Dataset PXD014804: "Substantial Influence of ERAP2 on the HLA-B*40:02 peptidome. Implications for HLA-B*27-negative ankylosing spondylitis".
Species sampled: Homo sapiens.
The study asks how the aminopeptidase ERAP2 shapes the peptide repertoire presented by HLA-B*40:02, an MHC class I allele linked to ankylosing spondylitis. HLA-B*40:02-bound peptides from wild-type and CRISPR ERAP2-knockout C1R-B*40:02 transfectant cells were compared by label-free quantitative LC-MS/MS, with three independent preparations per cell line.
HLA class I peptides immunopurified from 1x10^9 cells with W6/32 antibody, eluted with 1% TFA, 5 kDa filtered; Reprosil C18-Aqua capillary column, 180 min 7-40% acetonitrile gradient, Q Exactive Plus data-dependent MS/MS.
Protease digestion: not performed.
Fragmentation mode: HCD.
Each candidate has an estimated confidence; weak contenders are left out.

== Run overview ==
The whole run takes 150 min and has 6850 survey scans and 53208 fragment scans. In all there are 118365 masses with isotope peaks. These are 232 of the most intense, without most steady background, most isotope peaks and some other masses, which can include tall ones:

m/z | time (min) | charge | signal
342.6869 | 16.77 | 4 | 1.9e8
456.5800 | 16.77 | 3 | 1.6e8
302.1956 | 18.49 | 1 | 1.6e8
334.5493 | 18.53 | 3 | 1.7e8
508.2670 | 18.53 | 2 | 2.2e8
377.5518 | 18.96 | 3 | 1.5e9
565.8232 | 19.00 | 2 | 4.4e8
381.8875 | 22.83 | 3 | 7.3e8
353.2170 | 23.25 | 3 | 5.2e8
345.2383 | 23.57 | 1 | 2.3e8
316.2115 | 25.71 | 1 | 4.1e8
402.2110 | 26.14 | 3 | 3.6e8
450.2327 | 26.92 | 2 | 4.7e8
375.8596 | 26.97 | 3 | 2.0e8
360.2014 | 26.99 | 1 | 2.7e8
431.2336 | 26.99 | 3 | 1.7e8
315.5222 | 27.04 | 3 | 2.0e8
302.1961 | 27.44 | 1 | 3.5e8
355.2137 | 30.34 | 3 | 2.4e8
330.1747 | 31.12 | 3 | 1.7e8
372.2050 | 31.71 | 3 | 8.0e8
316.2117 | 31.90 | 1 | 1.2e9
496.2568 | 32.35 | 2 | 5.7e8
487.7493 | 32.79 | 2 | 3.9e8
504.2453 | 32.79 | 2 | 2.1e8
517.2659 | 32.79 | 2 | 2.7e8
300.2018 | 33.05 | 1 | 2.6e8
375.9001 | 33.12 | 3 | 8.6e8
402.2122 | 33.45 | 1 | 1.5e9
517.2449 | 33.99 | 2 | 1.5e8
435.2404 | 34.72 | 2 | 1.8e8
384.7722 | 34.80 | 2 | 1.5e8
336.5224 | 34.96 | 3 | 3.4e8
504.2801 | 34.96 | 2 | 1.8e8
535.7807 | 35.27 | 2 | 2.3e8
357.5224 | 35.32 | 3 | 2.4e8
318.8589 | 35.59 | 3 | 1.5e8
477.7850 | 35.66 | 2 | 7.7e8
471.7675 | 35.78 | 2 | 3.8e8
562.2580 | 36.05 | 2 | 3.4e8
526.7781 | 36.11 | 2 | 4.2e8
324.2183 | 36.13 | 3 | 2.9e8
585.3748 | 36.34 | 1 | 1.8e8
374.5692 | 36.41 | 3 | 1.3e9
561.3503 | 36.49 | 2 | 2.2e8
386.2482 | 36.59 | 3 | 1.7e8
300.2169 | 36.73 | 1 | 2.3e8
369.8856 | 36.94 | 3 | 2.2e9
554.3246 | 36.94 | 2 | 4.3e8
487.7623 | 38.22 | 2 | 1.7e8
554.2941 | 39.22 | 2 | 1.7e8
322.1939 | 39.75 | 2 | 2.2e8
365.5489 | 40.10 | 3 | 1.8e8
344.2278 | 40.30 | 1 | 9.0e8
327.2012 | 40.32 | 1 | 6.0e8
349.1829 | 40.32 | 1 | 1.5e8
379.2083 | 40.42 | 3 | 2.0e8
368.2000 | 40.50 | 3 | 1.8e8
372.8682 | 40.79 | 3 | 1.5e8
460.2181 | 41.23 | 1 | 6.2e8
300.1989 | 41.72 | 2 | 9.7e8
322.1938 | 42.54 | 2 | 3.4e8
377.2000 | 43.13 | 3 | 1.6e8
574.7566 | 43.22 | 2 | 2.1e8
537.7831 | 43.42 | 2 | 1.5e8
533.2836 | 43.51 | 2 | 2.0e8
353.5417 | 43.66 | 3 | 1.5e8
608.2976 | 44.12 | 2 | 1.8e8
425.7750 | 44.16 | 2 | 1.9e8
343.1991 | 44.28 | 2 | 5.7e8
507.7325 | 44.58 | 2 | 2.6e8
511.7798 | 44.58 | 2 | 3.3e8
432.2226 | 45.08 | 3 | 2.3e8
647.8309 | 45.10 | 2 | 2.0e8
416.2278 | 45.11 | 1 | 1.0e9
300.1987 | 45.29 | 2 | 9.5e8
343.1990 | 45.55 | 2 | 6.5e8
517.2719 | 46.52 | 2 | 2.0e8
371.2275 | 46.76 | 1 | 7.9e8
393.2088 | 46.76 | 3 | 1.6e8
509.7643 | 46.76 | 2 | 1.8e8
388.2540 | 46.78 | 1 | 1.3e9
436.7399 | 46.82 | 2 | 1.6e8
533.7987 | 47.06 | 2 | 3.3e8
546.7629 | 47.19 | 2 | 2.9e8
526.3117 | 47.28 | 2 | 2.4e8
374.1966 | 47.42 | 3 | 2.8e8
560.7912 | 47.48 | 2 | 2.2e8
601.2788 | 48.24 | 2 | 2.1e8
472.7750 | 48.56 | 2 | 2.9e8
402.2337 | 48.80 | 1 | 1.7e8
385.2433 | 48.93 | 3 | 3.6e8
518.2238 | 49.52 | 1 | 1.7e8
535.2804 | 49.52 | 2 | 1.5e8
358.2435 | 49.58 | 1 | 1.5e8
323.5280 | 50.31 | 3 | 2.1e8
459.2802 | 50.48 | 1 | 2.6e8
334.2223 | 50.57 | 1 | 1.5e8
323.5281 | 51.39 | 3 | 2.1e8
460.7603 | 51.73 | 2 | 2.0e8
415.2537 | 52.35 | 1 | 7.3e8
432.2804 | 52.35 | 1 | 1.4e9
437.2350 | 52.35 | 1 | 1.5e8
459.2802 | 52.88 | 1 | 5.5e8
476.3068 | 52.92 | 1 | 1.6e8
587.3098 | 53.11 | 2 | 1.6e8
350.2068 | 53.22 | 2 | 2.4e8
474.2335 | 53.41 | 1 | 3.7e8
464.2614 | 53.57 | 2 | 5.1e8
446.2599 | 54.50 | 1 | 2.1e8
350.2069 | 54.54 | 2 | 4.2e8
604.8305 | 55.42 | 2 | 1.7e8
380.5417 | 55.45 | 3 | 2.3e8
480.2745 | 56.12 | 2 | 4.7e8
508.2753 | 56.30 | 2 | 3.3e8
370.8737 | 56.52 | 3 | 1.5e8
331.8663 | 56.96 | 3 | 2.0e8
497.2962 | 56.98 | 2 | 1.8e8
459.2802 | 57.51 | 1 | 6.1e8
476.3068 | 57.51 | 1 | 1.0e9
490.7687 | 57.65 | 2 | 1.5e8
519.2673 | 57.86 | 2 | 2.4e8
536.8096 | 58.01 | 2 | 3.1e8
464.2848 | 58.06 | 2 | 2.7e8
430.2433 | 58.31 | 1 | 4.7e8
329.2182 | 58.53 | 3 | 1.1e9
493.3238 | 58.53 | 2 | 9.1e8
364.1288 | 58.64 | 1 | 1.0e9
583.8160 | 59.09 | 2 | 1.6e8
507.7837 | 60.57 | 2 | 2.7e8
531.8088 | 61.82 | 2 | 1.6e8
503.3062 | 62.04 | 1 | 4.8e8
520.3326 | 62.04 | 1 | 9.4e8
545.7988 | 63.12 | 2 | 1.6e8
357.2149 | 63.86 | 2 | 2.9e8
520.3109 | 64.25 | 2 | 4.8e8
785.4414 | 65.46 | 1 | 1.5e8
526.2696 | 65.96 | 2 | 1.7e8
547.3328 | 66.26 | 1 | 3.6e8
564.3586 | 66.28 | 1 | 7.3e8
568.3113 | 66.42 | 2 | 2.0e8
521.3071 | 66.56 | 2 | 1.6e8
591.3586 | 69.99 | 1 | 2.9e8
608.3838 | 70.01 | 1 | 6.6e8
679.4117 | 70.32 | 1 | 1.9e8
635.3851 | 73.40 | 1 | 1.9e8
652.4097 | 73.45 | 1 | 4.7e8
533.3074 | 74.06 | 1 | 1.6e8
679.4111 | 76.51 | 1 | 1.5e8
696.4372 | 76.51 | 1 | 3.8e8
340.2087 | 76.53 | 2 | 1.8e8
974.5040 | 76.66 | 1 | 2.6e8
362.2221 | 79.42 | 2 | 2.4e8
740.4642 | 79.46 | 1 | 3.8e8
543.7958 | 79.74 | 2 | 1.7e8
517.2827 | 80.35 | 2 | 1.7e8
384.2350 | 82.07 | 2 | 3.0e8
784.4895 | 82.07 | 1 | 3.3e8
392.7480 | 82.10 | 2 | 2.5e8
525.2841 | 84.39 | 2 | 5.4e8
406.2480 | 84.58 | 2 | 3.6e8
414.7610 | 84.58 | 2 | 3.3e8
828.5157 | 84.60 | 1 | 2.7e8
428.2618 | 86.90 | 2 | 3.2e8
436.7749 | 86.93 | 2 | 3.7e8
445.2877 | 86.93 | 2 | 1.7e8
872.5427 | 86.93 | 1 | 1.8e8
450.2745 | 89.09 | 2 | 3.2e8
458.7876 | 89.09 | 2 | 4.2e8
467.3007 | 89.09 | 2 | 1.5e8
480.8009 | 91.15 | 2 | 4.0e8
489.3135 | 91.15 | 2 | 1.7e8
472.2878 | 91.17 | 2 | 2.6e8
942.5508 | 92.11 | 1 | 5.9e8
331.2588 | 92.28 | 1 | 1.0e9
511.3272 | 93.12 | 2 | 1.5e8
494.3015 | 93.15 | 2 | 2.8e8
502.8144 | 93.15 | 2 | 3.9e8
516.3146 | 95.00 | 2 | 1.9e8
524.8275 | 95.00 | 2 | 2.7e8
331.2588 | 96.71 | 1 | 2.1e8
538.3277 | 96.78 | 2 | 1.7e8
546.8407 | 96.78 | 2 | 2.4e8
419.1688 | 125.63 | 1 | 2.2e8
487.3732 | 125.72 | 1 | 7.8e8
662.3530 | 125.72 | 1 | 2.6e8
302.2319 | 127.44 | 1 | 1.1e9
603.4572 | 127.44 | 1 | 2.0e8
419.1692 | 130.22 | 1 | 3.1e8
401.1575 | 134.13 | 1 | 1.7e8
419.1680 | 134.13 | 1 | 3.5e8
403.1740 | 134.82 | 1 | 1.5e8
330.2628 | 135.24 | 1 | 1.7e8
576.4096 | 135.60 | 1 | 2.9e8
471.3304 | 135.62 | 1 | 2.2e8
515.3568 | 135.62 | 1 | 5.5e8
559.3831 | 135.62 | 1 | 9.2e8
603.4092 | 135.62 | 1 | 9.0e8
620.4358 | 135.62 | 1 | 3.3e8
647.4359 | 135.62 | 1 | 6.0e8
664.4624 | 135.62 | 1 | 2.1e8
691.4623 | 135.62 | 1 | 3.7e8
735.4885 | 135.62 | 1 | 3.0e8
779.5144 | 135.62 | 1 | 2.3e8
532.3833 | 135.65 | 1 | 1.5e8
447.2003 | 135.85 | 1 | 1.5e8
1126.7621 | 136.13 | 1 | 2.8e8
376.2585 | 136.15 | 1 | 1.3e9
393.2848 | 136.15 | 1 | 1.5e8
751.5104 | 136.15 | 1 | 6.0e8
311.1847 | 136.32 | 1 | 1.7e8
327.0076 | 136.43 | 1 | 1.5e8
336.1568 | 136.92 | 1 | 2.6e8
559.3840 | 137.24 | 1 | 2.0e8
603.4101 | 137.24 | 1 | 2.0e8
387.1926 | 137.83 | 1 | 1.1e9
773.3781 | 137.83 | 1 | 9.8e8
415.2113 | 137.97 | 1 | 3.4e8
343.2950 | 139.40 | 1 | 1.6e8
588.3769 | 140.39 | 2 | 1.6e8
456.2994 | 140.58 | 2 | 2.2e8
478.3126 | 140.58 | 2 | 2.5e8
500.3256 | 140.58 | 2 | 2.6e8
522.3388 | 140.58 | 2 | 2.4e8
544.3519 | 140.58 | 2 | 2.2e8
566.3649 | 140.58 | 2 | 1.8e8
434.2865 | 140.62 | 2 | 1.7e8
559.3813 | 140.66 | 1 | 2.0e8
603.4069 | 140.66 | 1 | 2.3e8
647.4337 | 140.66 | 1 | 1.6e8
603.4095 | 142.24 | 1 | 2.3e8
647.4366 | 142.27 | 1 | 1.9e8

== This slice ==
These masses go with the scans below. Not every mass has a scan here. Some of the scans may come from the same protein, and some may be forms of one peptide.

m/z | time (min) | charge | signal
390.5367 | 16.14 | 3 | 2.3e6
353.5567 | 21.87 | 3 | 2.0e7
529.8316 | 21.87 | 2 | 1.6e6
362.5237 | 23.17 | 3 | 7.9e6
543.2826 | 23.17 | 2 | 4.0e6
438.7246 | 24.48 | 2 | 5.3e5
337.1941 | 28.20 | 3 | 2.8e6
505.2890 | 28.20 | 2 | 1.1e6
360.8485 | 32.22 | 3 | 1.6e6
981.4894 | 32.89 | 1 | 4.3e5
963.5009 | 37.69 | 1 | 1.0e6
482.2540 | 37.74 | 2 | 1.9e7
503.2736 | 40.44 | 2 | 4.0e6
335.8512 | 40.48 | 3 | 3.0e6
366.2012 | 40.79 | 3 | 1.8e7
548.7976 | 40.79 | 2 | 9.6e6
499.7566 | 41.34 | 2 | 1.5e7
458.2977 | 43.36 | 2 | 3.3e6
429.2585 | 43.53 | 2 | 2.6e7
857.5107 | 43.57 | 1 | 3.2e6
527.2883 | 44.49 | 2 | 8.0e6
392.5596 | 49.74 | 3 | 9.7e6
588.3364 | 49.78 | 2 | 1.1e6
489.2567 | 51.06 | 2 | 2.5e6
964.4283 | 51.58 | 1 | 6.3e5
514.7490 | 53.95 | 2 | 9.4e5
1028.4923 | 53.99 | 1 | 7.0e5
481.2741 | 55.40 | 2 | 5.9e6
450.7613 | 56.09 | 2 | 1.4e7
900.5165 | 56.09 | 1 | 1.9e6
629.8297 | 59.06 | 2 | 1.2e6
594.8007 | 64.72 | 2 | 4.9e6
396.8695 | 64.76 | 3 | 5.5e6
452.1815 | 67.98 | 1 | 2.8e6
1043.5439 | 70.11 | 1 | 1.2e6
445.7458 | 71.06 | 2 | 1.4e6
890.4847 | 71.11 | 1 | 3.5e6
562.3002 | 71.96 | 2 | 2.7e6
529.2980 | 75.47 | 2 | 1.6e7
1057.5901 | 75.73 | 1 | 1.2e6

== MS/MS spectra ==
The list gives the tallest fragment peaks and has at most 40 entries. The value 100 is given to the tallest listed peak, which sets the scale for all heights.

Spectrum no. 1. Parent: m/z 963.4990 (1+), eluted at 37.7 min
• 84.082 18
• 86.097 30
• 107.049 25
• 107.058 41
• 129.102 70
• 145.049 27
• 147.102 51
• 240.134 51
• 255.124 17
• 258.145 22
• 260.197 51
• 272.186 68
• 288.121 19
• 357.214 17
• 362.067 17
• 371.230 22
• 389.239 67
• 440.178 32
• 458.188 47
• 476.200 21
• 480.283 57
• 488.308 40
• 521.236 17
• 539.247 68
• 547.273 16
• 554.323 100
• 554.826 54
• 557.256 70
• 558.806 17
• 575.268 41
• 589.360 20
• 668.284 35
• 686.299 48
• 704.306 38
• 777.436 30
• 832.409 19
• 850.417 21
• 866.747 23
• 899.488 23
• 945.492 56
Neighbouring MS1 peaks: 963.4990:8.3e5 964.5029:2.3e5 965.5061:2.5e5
Fragment annotation:
y2 +KL: 260.197
y3 +E: 389.239
y4 +V: 488.308
y5 +T: 589.360
y7 +TS: 777.436
b3 +GET: 288.121
b5 +ST: 476.200
b6 +V: 575.268
b7 +E: 704.306
b8 +K: 832.409
y3-H2O: 371.230
b5-H2O: 458.188
b6-H2O: 557.256
b7-H2O: 686.299
a6: 547.273
parent-H2O: 945.492
int. VEK: 357.214
imm. K-NH3: 84.082
imm. L/I: 86.097
Interpretation: GETSTVEKL
Confidence: confident, 99%

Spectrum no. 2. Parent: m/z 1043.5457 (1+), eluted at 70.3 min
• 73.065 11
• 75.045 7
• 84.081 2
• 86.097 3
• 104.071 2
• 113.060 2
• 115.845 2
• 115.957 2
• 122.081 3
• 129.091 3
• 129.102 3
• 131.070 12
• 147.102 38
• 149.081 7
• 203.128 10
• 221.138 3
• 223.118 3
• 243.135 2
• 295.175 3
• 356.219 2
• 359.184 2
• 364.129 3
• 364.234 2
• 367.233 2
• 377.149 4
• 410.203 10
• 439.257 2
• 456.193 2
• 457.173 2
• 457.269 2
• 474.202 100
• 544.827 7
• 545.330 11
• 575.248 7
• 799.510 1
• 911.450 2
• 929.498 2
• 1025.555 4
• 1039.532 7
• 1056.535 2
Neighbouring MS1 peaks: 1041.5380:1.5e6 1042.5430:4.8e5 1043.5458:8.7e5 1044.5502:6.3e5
Fragment annotation:
y3 +PNM(+15.99): 377.149
y4 +P: 474.202
y5 +T: 575.248
b2 +IE: 243.135
b3 +I: 356.219
y4-CH4SO: 410.203
y4-H2O: 456.193
y4-NH3: 457.173
int. EILT: 457.269
imm. L/I: 86.097
Interpretation: IEILTPPNM(+15.99)
Confidence: confident, 99%

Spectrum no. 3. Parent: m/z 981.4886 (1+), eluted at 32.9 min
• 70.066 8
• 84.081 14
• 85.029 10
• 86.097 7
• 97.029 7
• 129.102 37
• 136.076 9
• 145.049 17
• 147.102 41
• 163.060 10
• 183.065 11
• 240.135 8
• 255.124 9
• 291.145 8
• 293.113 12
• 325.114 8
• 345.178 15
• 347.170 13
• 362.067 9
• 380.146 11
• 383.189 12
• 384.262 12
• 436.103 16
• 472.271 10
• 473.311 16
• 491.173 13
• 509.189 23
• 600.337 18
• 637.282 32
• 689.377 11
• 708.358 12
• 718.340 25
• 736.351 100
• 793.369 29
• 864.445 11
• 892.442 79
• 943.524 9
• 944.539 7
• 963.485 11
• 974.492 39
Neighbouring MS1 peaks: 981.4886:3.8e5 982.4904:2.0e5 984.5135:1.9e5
Fragment annotation:
y5: 473.311
y7 +SE: 689.377
b2 +YE: 293.113
b3 +S: 380.146
b4 +E: 509.189
b5 +K: 637.282
b6 +V: 736.351
b7 +G: 793.369
b8 +V: 892.442
b4-H2O: 491.173
b6-H2O: 718.340
a6: 708.358
a8: 864.445
parent-H2O: 963.485
int. SEK: 345.178
int. KVGV: 384.262
imm. K-NH3: 84.081
imm. Y: 136.076
Interpretation: YESEKVGVA
Confidence: confident, 99%

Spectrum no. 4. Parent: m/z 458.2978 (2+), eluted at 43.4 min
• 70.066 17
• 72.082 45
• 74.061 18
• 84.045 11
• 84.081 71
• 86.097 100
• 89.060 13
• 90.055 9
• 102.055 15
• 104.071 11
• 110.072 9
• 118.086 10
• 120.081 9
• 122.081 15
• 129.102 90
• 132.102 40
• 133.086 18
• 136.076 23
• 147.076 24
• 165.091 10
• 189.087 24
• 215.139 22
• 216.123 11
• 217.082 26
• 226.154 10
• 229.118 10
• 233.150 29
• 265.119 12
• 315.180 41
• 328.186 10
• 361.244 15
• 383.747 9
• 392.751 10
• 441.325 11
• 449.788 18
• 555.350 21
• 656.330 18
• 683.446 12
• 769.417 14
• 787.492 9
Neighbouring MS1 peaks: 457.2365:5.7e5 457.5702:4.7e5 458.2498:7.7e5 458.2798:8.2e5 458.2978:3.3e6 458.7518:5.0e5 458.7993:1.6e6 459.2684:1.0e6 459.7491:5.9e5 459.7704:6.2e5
Fragment annotation:
y1 +L: 132.102
y2 +T: 233.150
y3 +K: 361.244
y7: 787.492
b5: 555.350
b6 +K: 683.446
b7++ +T: 392.751
y2-H2O: 215.139
b7-H2O++: 383.747
parent-NH3++: 449.788
int. DVL: 328.186
imm. V: 72.082
imm. T: 74.061
imm. K-NH3: 84.081
imm. L/I: 86.097
Interpretation: KDVLVKTL
Confidence: confident, 99%

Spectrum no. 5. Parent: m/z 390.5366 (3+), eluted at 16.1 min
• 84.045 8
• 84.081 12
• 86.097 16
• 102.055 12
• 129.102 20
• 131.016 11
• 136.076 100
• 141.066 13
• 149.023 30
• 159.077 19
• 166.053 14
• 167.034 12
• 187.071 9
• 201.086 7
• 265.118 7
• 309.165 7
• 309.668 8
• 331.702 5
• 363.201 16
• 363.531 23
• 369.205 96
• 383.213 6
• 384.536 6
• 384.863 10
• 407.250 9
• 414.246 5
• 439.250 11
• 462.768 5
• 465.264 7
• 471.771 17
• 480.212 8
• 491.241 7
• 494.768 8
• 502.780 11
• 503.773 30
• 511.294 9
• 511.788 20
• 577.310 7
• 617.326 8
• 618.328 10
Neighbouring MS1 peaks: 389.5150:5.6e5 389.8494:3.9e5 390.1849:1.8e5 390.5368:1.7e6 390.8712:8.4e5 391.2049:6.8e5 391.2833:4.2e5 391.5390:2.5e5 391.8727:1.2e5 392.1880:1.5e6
Fragment annotation:
y1 +M(+15.99): 166.053
y4 +KEG: 480.212
y7++ +RKI: 439.250
y8++ +E: 503.773
b4: 577.310
b8++: 502.780
y2-CH4SO: 159.077
y7-CH4SO++: 407.250
y8-CH4SO++: 471.771
y8-H2O++: 494.768
b7-H2O++: 465.264
a2: 265.118
parent-CH4SO+++: 369.205
parent-H2O+++: 384.536
parent-NH3+++: 384.863
int. ERK: 414.246
imm. E-H2O: 84.045
imm. K-NH3: 84.081
imm. L/I: 86.097
imm. E: 102.055
imm. Y: 136.076
Interpretation: YERKIKEGM(+15.99)
Confidence: confident, 99%

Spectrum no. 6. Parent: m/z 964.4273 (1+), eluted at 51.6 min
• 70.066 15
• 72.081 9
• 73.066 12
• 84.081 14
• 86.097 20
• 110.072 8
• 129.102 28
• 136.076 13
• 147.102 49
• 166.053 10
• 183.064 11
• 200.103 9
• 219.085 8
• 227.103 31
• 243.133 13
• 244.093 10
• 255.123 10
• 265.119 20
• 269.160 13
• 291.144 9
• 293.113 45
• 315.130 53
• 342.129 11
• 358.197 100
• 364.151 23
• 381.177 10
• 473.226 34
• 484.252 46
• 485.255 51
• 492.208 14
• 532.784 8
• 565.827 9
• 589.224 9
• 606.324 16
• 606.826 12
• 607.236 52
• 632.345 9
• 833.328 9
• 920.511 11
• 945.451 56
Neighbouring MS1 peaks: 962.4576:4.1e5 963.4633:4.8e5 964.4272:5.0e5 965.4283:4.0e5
Fragment annotation:
y3 +PEI: 358.197
y4 +D: 473.226
b2 +YE: 293.113
b3 +A: 364.151
b4 +Q: 492.208
b5 +D: 607.236
b7 +PE: 833.328
y2-H2O: 243.133
b5-H2O: 589.224
a2: 265.119
int. AQD: 315.130
int. DPE: 342.129
imm. P: 70.066
imm. L/I: 86.097
imm. Y: 136.076
Interpretation: YEAQDPEI
Confidence: confident, 99%

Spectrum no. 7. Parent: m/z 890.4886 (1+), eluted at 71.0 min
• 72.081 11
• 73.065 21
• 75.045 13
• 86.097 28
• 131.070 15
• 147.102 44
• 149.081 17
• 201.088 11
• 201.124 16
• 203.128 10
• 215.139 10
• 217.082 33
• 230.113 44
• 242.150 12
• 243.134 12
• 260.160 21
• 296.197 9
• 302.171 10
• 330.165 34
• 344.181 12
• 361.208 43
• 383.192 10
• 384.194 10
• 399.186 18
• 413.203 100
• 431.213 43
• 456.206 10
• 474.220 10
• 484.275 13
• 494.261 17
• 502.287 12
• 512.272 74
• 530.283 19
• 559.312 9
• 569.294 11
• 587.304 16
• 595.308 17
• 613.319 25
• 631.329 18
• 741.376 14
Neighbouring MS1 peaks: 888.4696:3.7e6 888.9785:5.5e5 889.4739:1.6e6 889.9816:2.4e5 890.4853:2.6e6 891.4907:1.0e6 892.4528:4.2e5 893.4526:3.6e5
Fragment annotation:
y2 +QL: 260.160
y3 +T: 361.208
b2 +SE: 217.082
b3 +L: 330.165
b4 +T: 431.213
b5 +V: 530.283
b6 +T: 631.329
y2-H2O: 242.150
b4-H2O: 413.203
b5-H2O: 512.272
b6-H2O: 613.319
b7-H2O: 741.376
a3: 302.171
a5: 502.287
int. TV: 201.124
int. LT: 215.139
int. TQ: 230.113
int. EL: 243.134
int. ELT: 344.181
imm. V: 72.081
imm. L/I: 86.097
Interpretation: SELTVTQL
Confidence: probable, 90%

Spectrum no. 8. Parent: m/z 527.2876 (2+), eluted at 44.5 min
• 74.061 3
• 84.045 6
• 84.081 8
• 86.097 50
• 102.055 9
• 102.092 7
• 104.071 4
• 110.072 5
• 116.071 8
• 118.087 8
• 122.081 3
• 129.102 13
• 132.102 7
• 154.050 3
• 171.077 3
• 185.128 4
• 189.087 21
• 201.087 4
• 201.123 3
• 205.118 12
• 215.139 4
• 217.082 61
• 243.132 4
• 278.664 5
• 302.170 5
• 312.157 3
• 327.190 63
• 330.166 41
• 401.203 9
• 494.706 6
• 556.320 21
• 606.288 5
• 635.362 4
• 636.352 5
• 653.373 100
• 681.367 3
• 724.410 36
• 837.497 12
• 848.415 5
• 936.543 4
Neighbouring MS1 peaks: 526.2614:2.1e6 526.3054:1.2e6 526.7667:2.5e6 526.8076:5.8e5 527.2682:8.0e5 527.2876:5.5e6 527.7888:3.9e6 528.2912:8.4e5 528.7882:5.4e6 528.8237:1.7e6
Fragment annotation:
y6: 556.320
y6++: 278.664
y7 +P: 653.373
y7++: 327.190
y8 +A: 724.410
y9 +I: 837.497
b2 +SE: 217.082
b3 +I: 330.166
b4 +A: 401.203
y7-NH3: 636.352
b3-H2O: 312.157
a2: 189.087
a3: 302.170
int. IA: 185.128
int. EI-CO: 215.139
int. EI: 243.132
imm. E-H2O: 84.045
imm. L/I: 86.097
imm. E: 102.055
Interpretation: SEIAPPGVRGA
Confidence: probable, 90%

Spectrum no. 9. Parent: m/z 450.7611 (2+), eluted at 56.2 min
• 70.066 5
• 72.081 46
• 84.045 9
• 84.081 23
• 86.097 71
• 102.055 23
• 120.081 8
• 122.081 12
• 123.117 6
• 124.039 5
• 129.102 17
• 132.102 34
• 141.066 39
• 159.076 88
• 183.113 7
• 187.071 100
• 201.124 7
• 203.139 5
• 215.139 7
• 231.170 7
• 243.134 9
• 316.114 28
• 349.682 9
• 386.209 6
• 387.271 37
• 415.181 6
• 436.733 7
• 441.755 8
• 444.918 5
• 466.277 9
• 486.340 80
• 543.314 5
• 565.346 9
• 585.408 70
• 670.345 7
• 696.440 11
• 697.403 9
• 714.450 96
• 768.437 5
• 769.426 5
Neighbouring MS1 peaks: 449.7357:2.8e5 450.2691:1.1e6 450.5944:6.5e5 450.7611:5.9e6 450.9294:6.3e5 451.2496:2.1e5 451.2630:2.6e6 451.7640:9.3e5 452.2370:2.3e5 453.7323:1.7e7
Fragment annotation:
y1 +L: 132.102
y2 +V: 231.170
y3 +R: 387.271
y4 +V: 486.340
y5 +V: 585.408
y6 +E: 714.450
b2 +GE: 187.071
b3 +E: 316.114
b4 +V: 415.181
b6 +VR: 670.345
b7 +V: 769.426
y6-H2O: 696.440
a2: 159.076
parent-H2O++: 441.755
imm. V: 72.081
imm. E-H2O: 84.045
imm. L/I: 86.097
imm. E: 102.055
Interpretation: GEEVVRVL
Confidence: confident, 99%

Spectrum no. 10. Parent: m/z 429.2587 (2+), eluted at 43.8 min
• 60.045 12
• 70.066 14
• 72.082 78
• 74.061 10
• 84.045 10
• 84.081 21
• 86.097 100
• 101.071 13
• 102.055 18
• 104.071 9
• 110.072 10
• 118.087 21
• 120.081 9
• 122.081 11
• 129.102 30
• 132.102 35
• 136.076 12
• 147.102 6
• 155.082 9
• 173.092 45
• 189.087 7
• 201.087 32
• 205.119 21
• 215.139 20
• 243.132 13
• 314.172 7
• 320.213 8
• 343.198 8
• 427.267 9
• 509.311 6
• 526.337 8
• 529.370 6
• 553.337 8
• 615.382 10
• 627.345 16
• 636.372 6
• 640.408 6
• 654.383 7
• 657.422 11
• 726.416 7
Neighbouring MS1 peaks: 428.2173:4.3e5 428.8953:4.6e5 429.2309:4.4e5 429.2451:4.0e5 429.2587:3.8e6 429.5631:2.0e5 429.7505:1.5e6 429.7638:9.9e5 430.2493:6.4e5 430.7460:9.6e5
Fragment annotation:
y1 +L: 132.102
y5: 529.370
y6 +Q: 657.422
b2 +AE: 201.087
b6: 627.345
b7 +V: 726.416
y6-NH3: 640.408
a2: 173.092
int. QAKV: 427.267
imm. V: 72.082
imm. E-H2O: 84.045
imm. K-NH3: 84.081
imm. L/I: 86.097
imm. Q: 101.071
imm. E: 102.055
Interpretation: AEQAKVVL
Confidence: confident, 99%

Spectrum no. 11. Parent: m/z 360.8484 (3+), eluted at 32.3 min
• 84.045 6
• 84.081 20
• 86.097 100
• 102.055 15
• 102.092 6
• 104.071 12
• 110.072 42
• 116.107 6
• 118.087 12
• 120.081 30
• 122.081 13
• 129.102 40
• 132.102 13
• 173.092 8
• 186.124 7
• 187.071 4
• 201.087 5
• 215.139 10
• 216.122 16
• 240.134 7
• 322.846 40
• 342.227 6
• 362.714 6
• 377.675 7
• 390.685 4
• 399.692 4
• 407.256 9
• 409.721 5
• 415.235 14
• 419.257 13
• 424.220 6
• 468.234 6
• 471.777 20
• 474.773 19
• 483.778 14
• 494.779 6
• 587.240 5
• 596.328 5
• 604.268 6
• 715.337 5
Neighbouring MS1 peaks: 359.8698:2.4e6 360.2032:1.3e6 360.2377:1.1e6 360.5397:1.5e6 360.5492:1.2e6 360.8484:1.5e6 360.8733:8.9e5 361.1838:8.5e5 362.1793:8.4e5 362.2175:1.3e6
Fragment annotation:
y1 +V: 118.087
b5: 587.240
b6 +K: 715.337
b7-H2O++: 399.692
imm. E-H2O: 84.045
imm. K-NH3: 84.081
imm. E: 102.055
imm. F: 120.081
Interpretation: REDGEKTFV
Confidence: probable, 90%

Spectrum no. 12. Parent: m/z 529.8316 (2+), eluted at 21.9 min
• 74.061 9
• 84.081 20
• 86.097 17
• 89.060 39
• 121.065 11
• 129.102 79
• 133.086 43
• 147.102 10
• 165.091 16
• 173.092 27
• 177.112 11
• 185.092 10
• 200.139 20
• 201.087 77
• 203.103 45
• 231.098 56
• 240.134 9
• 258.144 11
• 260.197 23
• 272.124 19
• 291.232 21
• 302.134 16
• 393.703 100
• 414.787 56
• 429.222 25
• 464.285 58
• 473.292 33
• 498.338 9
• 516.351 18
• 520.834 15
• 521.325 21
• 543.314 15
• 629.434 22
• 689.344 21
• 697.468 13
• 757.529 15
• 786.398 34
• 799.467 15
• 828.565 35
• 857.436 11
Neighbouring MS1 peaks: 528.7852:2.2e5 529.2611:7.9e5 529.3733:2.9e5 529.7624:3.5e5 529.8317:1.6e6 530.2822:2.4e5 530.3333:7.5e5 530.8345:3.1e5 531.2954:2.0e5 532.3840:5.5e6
Fragment annotation:
y2 +KL: 260.197
y4 +KQ: 516.351
y5 +I: 629.434
y6 +K: 757.529
y7 +A: 828.565
y7++: 414.787
b2 +TE: 231.098
b3 +A: 302.134
b5 +KI: 543.314
b7 +KQ: 799.467
b8++ +K: 464.285
y4-H2O: 498.338
a1: 74.061
a2: 203.103
imm. K-NH3: 84.081
imm. L/I: 86.097
Interpretation: TEAKIKQKL
Confidence: confident, 99%

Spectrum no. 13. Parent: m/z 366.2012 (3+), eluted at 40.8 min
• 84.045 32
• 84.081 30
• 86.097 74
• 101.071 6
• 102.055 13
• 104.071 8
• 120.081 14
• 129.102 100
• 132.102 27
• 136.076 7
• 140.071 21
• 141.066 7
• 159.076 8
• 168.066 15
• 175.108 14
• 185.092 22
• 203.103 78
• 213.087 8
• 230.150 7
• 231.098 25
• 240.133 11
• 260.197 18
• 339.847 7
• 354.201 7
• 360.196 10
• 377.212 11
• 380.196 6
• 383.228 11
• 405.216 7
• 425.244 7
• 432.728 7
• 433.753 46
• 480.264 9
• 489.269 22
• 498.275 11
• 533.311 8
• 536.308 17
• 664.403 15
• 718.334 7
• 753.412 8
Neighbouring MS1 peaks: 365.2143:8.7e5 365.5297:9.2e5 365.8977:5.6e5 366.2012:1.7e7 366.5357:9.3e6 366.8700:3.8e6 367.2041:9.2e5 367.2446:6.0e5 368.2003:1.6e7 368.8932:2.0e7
Fragment annotation:
y1 +L: 132.102
y2 +K: 260.197
y4 +FE: 536.308
y5 +K: 664.403
y6++ +T: 383.228
y7++ +T: 433.753
y8++ +E: 498.275
b2 +TE: 231.098
y7-NH3++: 425.244
y8-H2O++: 489.269
b2-H2O: 213.087
a2: 203.103
parent-H2O+++: 360.196
int. TK: 230.150
int. KFE: 405.216
int. KFEK: 533.311
imm. E-H2O: 84.045
imm. K-NH3: 84.081
imm. L/I: 86.097
imm. E: 102.055
imm. F: 120.081
Interpretation: TETTKFEKL
Confidence: confident, 99%

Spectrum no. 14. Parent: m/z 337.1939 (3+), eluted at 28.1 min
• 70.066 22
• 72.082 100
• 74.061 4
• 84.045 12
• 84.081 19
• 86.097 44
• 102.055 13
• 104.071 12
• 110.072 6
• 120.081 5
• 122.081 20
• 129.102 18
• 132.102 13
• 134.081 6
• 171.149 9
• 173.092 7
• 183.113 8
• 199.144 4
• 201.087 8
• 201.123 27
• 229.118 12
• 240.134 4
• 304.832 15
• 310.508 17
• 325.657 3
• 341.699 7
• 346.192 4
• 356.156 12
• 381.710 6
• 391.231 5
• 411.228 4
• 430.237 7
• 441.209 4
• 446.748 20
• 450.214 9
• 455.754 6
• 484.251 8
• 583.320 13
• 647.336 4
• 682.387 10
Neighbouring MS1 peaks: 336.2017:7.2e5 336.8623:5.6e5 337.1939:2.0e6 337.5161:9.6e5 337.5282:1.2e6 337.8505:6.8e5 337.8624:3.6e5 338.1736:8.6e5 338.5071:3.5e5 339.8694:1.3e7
Fragment annotation:
y3 +HEA: 356.156
y4 +K: 484.251
y5 +V: 583.320
y6 +V: 682.387
y6++: 341.699
y7++ +V: 391.231
y8++ +E: 455.754
b2 +VE: 229.118
y2-H2O: 201.087
y8-H2O++: 446.748
a2: 201.123
int. VV-CO: 171.149
int. VV: 199.144
imm. V: 72.082
imm. E-H2O: 84.045
imm. K-NH3: 84.081
imm. E: 102.055
imm. H: 110.072
Interpretation: VEVVVKHEA
Confidence: confident, 99%

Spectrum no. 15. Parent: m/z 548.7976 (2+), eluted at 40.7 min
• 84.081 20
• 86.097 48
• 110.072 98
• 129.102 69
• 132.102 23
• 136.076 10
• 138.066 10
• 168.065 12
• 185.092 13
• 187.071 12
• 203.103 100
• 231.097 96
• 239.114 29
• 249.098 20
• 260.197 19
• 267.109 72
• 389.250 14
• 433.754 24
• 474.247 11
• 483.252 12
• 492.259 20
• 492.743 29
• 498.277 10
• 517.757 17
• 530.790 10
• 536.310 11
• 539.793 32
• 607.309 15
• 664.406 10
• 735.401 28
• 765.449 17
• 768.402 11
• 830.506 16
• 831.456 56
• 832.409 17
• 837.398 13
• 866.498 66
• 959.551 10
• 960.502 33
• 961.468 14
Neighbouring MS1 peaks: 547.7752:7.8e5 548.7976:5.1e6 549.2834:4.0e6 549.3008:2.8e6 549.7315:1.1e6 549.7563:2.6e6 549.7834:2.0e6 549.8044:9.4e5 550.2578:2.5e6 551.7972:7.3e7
The same neutral mass as scan 13, in a different charge state and at about the same time. Shared peaks include that scan's b2, y1, y2, y4, y5, y7++ and y8++.
Fragment annotation:
y1 +L: 132.102
y2 +K: 260.197
y4 +FE: 536.310
y5 +K: 664.406
y6 +T: 765.449
y7 +T: 866.498
y7++: 433.754
y8++ +E: 498.277
b2 +TE: 231.097
b7: 837.398
b8++ +K: 483.252
b8-H2O++: 474.247
a2: 203.103
parent-H2O++: 539.793
imm. K-NH3: 84.081
imm. L/I: 86.097
Interpretation: TETTKFEKL
Confidence: confident, 99%

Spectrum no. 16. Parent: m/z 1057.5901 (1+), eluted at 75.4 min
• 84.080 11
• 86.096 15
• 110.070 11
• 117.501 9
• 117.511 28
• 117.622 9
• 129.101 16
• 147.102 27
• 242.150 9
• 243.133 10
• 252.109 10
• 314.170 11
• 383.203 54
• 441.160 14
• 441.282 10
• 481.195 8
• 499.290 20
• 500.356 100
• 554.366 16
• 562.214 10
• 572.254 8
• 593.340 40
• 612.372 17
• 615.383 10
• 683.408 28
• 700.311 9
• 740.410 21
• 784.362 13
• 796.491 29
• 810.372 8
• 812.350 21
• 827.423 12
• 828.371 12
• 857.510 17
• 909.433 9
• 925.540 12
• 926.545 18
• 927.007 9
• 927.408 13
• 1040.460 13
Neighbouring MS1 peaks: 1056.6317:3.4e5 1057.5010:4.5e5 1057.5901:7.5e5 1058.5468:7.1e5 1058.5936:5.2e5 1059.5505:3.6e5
Fragment annotation:
y4: 500.356
y5 +D: 615.383
y7 +IE: 857.510
b3 +AEI: 314.170
b7: 827.423
imm. L/I: 86.096
Interpretation: AEIEDIRVL
Confidence: confident, 99%

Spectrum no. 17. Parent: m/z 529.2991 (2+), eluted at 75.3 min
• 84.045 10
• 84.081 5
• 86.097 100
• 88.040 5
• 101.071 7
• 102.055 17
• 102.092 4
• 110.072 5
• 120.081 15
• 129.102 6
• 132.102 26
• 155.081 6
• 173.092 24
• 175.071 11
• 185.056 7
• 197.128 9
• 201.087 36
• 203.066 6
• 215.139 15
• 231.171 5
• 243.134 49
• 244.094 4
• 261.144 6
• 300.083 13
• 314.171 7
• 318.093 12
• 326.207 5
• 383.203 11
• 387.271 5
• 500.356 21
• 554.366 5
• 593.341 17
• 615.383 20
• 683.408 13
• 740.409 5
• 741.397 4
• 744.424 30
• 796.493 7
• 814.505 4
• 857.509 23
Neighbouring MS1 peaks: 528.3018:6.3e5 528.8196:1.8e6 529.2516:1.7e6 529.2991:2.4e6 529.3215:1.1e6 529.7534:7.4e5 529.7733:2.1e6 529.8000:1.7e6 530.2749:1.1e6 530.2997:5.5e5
Same neutral mass as scan 16, in a different charge state and at about the same time. Shared peaks include scan 16's b3, y4, y5 and y7.
Fragment annotation:
y1 +L: 132.102
y2 +V: 231.171
y3 +R: 387.271
y4 +I: 500.356
y5 +D: 615.383
y6 +E: 744.424
y7 +I: 857.509
b2 +AE: 201.087
b3 +I: 314.171
a2: 173.092
int. EI-CO: 215.139
int. EI: 243.134
imm. E-H2O: 84.045
imm. L/I: 86.097
imm. D: 88.040
imm. E: 102.055
Interpretation: AEIEDIRVL
Confidence: confident, 99%

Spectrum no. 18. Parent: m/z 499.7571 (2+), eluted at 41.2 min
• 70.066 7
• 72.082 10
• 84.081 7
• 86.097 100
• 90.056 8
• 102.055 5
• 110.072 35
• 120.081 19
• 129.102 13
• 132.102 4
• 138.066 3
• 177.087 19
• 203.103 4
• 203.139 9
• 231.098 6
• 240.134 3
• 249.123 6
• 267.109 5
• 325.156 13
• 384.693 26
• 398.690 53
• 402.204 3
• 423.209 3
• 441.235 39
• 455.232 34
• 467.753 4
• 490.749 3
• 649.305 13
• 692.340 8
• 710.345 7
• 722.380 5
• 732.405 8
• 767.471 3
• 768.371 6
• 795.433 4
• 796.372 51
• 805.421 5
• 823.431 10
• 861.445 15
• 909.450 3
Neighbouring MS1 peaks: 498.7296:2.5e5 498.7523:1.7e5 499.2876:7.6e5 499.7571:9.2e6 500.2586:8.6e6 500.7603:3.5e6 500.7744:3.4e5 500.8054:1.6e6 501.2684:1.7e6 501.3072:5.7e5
Fragment annotation:
y1 +A: 90.056
y2 +I: 203.139
y6: 732.405
y7 +E: 861.445
b2 +HE: 267.109
b3 +R: 423.209
b5 +PE: 649.305
b5++: 325.156
b6 +F: 796.372
b6++: 398.690
b7 +I: 909.450
b7++: 455.232
parent-H2O++: 490.749
imm. P: 70.066
imm. L/I: 86.097
imm. E: 102.055
imm. H: 110.072
imm. F: 120.081
Interpretation: HERPEFIA
Confidence: confident, 99%

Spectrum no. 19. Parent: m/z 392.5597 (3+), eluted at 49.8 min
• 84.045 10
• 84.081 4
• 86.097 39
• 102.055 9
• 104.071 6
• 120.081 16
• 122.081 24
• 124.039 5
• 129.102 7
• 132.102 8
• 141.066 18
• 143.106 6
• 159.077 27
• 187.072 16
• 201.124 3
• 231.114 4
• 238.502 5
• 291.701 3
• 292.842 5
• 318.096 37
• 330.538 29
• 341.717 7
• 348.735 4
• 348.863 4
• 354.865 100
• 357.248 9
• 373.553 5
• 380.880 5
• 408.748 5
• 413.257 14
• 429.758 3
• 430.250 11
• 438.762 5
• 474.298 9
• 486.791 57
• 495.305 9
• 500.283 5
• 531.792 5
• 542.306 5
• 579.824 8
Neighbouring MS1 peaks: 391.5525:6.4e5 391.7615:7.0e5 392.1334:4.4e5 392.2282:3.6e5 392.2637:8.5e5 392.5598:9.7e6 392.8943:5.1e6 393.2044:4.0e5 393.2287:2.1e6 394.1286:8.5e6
Fragment annotation:
y1 +L: 132.102
y5++: 357.248
y7++ +FE: 495.305
y7+++: 330.538
y8+++ +E: 373.553
b2 +GE: 187.072
y5-NH3++: 348.735
y6-NH3++: 413.257
y7-NH3++: 486.791
a2: 159.077
imm. E-H2O: 84.045
imm. L/I: 86.097
imm. E: 102.055
imm. F: 120.081
Interpretation: GEFERLRRL
Confidence: probable, 90%

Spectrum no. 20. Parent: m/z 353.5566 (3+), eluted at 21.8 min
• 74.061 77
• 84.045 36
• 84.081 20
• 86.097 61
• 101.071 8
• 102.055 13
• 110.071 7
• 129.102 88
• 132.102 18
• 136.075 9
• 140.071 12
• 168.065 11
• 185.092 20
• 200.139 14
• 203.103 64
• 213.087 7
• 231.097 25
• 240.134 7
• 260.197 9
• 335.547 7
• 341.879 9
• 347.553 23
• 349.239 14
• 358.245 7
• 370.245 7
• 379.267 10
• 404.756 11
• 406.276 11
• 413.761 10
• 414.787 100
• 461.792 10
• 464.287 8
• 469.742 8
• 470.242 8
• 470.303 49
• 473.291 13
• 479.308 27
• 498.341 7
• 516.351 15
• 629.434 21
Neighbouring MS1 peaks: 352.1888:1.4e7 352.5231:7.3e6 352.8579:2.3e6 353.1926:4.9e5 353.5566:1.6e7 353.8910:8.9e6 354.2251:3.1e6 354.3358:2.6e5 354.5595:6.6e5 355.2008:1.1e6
The same neutral mass as scan 12, in a different charge state and at about the same time. Shared peaks include that scan's b2, b8++, y2, y4, y5 and y7++.
Fragment annotation:
y1 +L: 132.102
y2 +K: 260.197
y4 +KQ: 516.351
y5 +I: 629.434
y6++ +K: 379.267
y7++ +A: 414.787
y8++ +E: 479.308
b2 +TE: 231.097
b8++: 464.287
y3-H2O: 370.245
y4-H2O: 498.341
y7-NH3++: 406.276
y8-H2O++: 470.303
b2-H2O: 213.087
a1: 74.061
a2: 203.103
parent-H2O+++: 347.553
int. AK: 200.139
imm. E-H2O: 84.045
imm. K-NH3: 84.081
imm. L/I: 86.097
imm. Q: 101.071
imm. E: 102.055
Interpretation: TEAKIKQKL
Confidence: confident, 99%

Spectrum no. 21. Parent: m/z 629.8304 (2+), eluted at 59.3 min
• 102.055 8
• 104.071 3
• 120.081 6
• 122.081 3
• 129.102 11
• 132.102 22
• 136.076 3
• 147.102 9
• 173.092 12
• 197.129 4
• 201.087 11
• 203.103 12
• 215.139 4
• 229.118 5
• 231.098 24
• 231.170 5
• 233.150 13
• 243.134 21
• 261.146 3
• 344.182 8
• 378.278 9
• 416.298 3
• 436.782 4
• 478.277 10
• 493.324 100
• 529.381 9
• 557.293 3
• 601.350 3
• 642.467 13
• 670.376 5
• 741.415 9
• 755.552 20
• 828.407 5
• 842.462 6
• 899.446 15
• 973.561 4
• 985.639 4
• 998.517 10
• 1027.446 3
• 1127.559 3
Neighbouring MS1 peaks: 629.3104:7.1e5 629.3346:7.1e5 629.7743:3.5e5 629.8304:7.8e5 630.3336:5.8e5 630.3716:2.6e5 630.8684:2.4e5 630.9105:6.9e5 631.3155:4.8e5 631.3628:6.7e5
Fragment annotation:
y1 +L: 132.102
y2 +E: 261.146
b7: 828.407
b8 +A: 899.446
b9 +V: 998.517
b10 +E: 1127.559
y2-H2O: 243.134
imm. E: 102.055
Interpretation: KEIEQEAAVEL
Confidence: probable, 90%

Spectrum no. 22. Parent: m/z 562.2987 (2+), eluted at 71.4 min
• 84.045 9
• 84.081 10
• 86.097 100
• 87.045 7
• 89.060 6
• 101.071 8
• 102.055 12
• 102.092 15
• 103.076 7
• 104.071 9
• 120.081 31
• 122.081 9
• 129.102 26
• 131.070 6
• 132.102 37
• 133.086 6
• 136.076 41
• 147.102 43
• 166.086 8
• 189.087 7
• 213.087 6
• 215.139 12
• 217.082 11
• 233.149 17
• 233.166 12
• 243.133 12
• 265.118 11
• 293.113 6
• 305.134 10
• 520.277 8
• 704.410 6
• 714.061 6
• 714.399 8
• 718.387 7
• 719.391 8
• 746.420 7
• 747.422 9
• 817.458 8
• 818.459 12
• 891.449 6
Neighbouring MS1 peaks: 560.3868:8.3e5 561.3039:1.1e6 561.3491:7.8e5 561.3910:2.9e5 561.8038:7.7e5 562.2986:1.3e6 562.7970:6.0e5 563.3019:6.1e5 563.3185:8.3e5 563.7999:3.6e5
Fragment annotation:
y1 +L: 132.102
y2 +T: 233.149
b4: 520.277
b7 +LEE: 891.449
y2-H2O: 215.139
imm. E-H2O: 84.045
imm. K-NH3: 84.081
imm. L/I: 86.097
imm. E: 102.055
imm. Y: 136.076
Interpretation: YDKILEETL
Confidence: probable, 90%

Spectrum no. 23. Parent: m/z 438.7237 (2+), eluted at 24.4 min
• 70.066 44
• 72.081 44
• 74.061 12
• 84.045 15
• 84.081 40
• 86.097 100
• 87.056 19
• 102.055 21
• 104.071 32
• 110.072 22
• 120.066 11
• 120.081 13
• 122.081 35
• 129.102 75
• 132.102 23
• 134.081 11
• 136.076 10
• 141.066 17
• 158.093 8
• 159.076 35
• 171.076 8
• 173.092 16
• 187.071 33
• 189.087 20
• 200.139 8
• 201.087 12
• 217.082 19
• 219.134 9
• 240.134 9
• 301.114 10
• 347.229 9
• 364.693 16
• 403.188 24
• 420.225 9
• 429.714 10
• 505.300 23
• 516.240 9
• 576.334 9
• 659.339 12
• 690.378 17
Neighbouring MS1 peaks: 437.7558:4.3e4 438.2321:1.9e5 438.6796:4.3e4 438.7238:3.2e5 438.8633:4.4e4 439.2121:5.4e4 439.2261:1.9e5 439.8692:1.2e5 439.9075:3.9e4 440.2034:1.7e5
Fragment annotation:
y1 +L: 132.102
y2 +S: 219.134
y3 +K: 347.229
y5 +SA: 505.300
y6 +A: 576.334
y7 +N: 690.378
b2 +GE: 187.071
b3 +N: 301.114
a2: 159.076
imm. E-H2O: 84.045
imm. K-NH3: 84.081
imm. L/I: 86.097
imm. N: 87.056
imm. E: 102.055
Interpretation: GENASAKSL
Confidence: confident, 99%

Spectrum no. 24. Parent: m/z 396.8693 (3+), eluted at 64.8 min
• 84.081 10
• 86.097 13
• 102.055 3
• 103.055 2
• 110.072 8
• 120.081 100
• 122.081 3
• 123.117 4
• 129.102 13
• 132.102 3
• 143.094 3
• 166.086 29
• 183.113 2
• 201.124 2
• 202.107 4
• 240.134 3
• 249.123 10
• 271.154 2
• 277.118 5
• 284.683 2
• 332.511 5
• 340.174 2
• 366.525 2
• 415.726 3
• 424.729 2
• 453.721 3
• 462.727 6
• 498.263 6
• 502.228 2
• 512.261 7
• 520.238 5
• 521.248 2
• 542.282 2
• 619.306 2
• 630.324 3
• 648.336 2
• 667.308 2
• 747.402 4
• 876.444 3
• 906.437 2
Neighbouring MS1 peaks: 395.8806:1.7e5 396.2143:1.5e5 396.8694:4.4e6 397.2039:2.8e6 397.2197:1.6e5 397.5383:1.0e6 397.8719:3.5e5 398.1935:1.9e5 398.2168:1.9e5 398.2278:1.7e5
Fragment annotation:
y1 +F: 166.086
b2 +FE: 277.118
b4 +KD: 520.238
b5 +F: 667.308
b7++ +KE: 462.727
b8++ +V: 512.261
b4-H2O: 502.228
b7-H2O: 906.437
b7-H2O++: 453.721
a2: 249.123
imm. K-NH3: 84.081
imm. E: 102.055
imm. F: 120.081
Interpretation: FEKDFKEVF
Confidence: confident, 99%

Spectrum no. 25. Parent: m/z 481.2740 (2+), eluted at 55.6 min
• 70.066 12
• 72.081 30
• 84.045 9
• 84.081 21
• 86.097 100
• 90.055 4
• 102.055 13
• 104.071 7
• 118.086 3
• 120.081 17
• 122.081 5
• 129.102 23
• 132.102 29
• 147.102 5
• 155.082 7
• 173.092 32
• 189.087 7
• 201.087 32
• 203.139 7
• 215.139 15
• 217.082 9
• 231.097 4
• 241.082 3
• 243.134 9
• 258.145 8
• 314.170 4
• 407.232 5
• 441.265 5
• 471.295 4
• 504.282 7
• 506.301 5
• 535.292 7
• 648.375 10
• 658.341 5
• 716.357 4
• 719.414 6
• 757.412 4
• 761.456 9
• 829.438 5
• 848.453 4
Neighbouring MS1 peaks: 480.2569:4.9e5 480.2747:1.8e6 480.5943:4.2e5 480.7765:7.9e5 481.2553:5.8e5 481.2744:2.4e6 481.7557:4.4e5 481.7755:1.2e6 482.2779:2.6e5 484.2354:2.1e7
Fragment annotation:
y1 +L: 132.102
y3 +KM(+15.99): 407.232
y4 +V: 506.301
y6 +NV: 719.414
y7 +E: 848.453
b2 +IE: 243.134
a2: 215.139
imm. V: 72.081
imm. E-H2O: 84.045
imm. K-NH3: 84.081
imm. L/I: 86.097
imm. E: 102.055
Interpretation: IENVVKM(+15.99)L
Confidence: likely, 75%
Not ruled out: LEQLAKM(+15.99)L (unlikely, 20%)

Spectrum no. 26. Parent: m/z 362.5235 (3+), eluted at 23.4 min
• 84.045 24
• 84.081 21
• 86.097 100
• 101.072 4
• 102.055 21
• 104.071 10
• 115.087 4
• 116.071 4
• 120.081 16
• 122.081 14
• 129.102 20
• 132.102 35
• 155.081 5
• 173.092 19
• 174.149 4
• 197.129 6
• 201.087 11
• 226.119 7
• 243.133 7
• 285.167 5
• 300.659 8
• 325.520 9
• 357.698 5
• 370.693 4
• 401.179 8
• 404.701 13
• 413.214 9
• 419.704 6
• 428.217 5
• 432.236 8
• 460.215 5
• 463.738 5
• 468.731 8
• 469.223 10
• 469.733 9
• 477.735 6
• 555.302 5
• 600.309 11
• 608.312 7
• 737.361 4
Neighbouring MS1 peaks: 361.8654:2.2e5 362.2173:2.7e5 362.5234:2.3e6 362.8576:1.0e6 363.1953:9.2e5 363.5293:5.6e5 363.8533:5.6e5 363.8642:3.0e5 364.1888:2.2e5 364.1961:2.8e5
Fragment annotation:
y1 +L: 132.102
b2 +AE: 201.087
b5 +KRD: 600.309
b5++: 300.659
b7++ +PQ: 413.214
b8++ +E: 477.735
y2-H2O: 243.133
b7-NH3++: 404.701
b8-H2O++: 468.731
a2: 173.092
int. PQ: 226.119
imm. E-H2O: 84.045
imm. K-NH3: 84.081
imm. L/I: 86.097
imm. Q: 101.072
imm. E: 102.055
Interpretation: AEKRDPQEL
Confidence: probable, 95%

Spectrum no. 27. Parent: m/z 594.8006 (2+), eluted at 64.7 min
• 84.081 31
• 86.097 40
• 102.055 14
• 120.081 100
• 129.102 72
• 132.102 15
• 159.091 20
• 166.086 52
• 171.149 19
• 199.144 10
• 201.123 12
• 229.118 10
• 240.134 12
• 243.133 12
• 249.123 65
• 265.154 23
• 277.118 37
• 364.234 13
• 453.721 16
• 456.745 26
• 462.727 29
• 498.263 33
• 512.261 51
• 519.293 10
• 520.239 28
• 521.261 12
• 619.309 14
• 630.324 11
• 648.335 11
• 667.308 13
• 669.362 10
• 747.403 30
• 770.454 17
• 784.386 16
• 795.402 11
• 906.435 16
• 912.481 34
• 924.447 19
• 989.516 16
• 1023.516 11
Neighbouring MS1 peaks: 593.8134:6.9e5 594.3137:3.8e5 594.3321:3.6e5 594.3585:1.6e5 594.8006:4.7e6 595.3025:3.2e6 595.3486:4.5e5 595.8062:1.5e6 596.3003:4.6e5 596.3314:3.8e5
Same neutral mass as scan 24, at another charge and at about the same time. Recurring here: that scan's b2, b4, b5, b7++, b8++ and y1.
Fragment annotation:
y1 +F: 166.086
y2 +V: 265.154
y5 +FKE: 669.362
y6 +D: 784.386
y7 +K: 912.481
y7++: 456.745
y8++ +E: 521.261
b2 +FE: 277.118
b4 +KD: 520.239
b5 +F: 667.308
b6 +K: 795.402
b7 +E: 924.447
b7++: 462.727
b8 +V: 1023.516
b8++: 512.261
b7-H2O: 906.435
b7-H2O++: 453.721
a2: 249.123
int. EV-CO: 201.123
int. EV: 229.118
int. KDFK: 519.293
imm. K-NH3: 84.081
imm. E: 102.055
imm. F: 120.081
Interpretation: FEKDFKEVF
Confidence: confident, 99%

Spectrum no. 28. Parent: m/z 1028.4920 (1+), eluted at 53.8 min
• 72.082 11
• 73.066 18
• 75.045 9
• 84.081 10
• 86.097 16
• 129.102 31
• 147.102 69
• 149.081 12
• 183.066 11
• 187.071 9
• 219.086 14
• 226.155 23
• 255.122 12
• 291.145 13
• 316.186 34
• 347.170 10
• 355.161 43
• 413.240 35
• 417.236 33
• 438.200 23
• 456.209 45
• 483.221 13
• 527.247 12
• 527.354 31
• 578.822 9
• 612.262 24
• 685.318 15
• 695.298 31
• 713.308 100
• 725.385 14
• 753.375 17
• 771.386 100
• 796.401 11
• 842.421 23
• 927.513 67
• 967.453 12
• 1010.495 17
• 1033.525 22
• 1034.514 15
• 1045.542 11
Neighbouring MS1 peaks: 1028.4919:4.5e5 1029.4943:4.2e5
Fragment annotation:
y3 +PSL: 316.186
y4 +T: 417.236
y8: 771.386
y9 +A: 842.421
b2 +GE: 187.071
b4 +AP: 355.161
b6 +GA: 483.221
b7 +E: 612.262
b8 +T: 713.308
y8-H2O: 753.375
b8-H2O: 695.298
a8: 685.318
int. PGAET: 456.209
imm. L/I: 86.097
Interpretation: GEAPGAETPSL
Confidence: confident, 99%

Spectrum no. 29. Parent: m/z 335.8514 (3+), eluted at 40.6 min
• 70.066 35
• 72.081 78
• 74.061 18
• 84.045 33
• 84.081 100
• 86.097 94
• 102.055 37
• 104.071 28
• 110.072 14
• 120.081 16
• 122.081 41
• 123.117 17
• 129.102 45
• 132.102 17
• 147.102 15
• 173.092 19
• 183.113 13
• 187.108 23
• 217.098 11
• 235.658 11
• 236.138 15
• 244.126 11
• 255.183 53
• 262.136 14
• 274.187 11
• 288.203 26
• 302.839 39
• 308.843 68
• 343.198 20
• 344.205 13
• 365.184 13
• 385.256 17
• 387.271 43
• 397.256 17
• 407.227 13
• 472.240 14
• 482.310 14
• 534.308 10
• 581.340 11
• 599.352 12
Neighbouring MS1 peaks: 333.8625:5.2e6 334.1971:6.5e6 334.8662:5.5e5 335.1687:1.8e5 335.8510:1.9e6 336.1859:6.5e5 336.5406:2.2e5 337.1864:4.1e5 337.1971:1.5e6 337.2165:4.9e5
Fragment annotation:
y1 +L: 132.102
y2 +R: 288.203
y3 +V: 387.271
y4 +M(+15.99): 534.308
b2 +KD: 244.126
b3 +V: 343.198
b4 +E: 472.240
y5-CH4SO: 599.352
imm. V: 72.081
imm. E-H2O: 84.045
imm. K-NH3: 84.081
imm. L/I: 86.097
imm. E: 102.055
Interpretation: KDVEM(+15.99)VRL
Confidence: confident, 99%

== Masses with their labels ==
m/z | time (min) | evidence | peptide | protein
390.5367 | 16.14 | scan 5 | YERKIKEGM(+15.99) | SAP30BP
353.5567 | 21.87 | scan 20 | TEAKIKQKL | SMC1A
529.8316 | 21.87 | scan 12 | TEAKIKQKL | SMC1A
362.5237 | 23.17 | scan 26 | AEKRDPQEL | SAP30BP
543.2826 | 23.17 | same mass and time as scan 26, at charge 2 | AEKRDPQEL | SAP30BP
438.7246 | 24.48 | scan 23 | GENASAKSL | CLIP1
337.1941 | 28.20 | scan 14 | VEVVVKHEA | TNKS2
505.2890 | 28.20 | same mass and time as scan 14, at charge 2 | VEVVVKHEA | TNKS2
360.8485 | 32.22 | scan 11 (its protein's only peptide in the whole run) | REDGEKTFV | SUZ12 (rests on one peptide)
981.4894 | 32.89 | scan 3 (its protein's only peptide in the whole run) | YESEKVGVA | SNAP29 (rests on one peptide)
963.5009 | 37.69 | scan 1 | GETSTVEKL | NFKBIB
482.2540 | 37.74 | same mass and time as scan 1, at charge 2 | GETSTVEKL | NFKBIB
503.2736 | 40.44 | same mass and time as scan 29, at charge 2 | KDVEM(+15.99)VRL | NFKBIB
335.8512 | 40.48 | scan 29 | KDVEM(+15.99)VRL | NFKBIB
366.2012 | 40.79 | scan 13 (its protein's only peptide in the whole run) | TETTKFEKL | CC2D1A (rests on one peptide)
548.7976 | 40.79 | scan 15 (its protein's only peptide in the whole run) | TETTKFEKL | CC2D1A (rests on one peptide)
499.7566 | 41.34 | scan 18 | HERPEFIA | COX6A1
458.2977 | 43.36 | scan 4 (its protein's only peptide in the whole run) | KDVLVKTL | CEP192 (rests on one peptide)
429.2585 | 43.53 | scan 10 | AEQAKVVL | C12orf57
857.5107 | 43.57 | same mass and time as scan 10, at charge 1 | AEQAKVVL | C12orf57
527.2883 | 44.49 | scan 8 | SEIAPPGVRGA | SLC2A6
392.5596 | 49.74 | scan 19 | GEFERLRRL | TRIM11
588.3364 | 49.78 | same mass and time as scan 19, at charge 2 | GEFERLRRL | TRIM11
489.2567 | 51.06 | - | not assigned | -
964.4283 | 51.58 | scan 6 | YEAQDPEI | C12orf57
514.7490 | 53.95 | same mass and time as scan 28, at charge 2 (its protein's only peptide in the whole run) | GEAPGAETPSL | TMUB1 (rests on one peptide)
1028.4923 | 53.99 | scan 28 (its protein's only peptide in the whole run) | GEAPGAETPSL | TMUB1 (rests on one peptide)
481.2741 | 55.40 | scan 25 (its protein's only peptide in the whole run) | IENVVKM(+15.99)L (uncertain) | ATPSCKMT, if the peptide is right (rests on one peptide)
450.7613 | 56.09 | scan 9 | GEEVVRVL | TELO2
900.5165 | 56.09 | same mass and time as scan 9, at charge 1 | GEEVVRVL | TELO2
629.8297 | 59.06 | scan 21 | KEIEQEAAVEL | UQCRFS1
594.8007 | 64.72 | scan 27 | FEKDFKEVF | SP140L
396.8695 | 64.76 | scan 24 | FEKDFKEVF | SP140L
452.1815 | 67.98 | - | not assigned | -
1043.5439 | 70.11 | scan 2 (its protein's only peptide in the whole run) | IEILTPPNM(+15.99) | IL3RA (rests on one peptide)
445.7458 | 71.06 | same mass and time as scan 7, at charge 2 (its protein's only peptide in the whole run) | SELTVTQL | SLC4A1AP (rests on one peptide)
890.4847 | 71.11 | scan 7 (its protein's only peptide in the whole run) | SELTVTQL | SLC4A1AP (rests on one peptide)
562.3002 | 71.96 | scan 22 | YDKILEETL | GNPAT
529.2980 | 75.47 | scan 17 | AEIEDIRVL | KIF20B
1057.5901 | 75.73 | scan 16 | AEIEDIRVL | KIF20B

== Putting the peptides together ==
- Scans 1 and 29: 2 peptides of NF-kappa-B inhibitor beta (NFKBIB, Q15653). These scans cover residues 105-113 and 218-225 of its 356 residues.
- Scans 5 and 26: 2 peptides of SAP30-binding protein (SAP30BP, Q9UHR5). These scans cover residues 93-101 and 139-147 of its 308 residues.
- Scans 6 and 10: 2 peptides of Protein C10 (C12orf57, Q99622). These scans cover residues 13-20 and 88-95 of its 126 residues.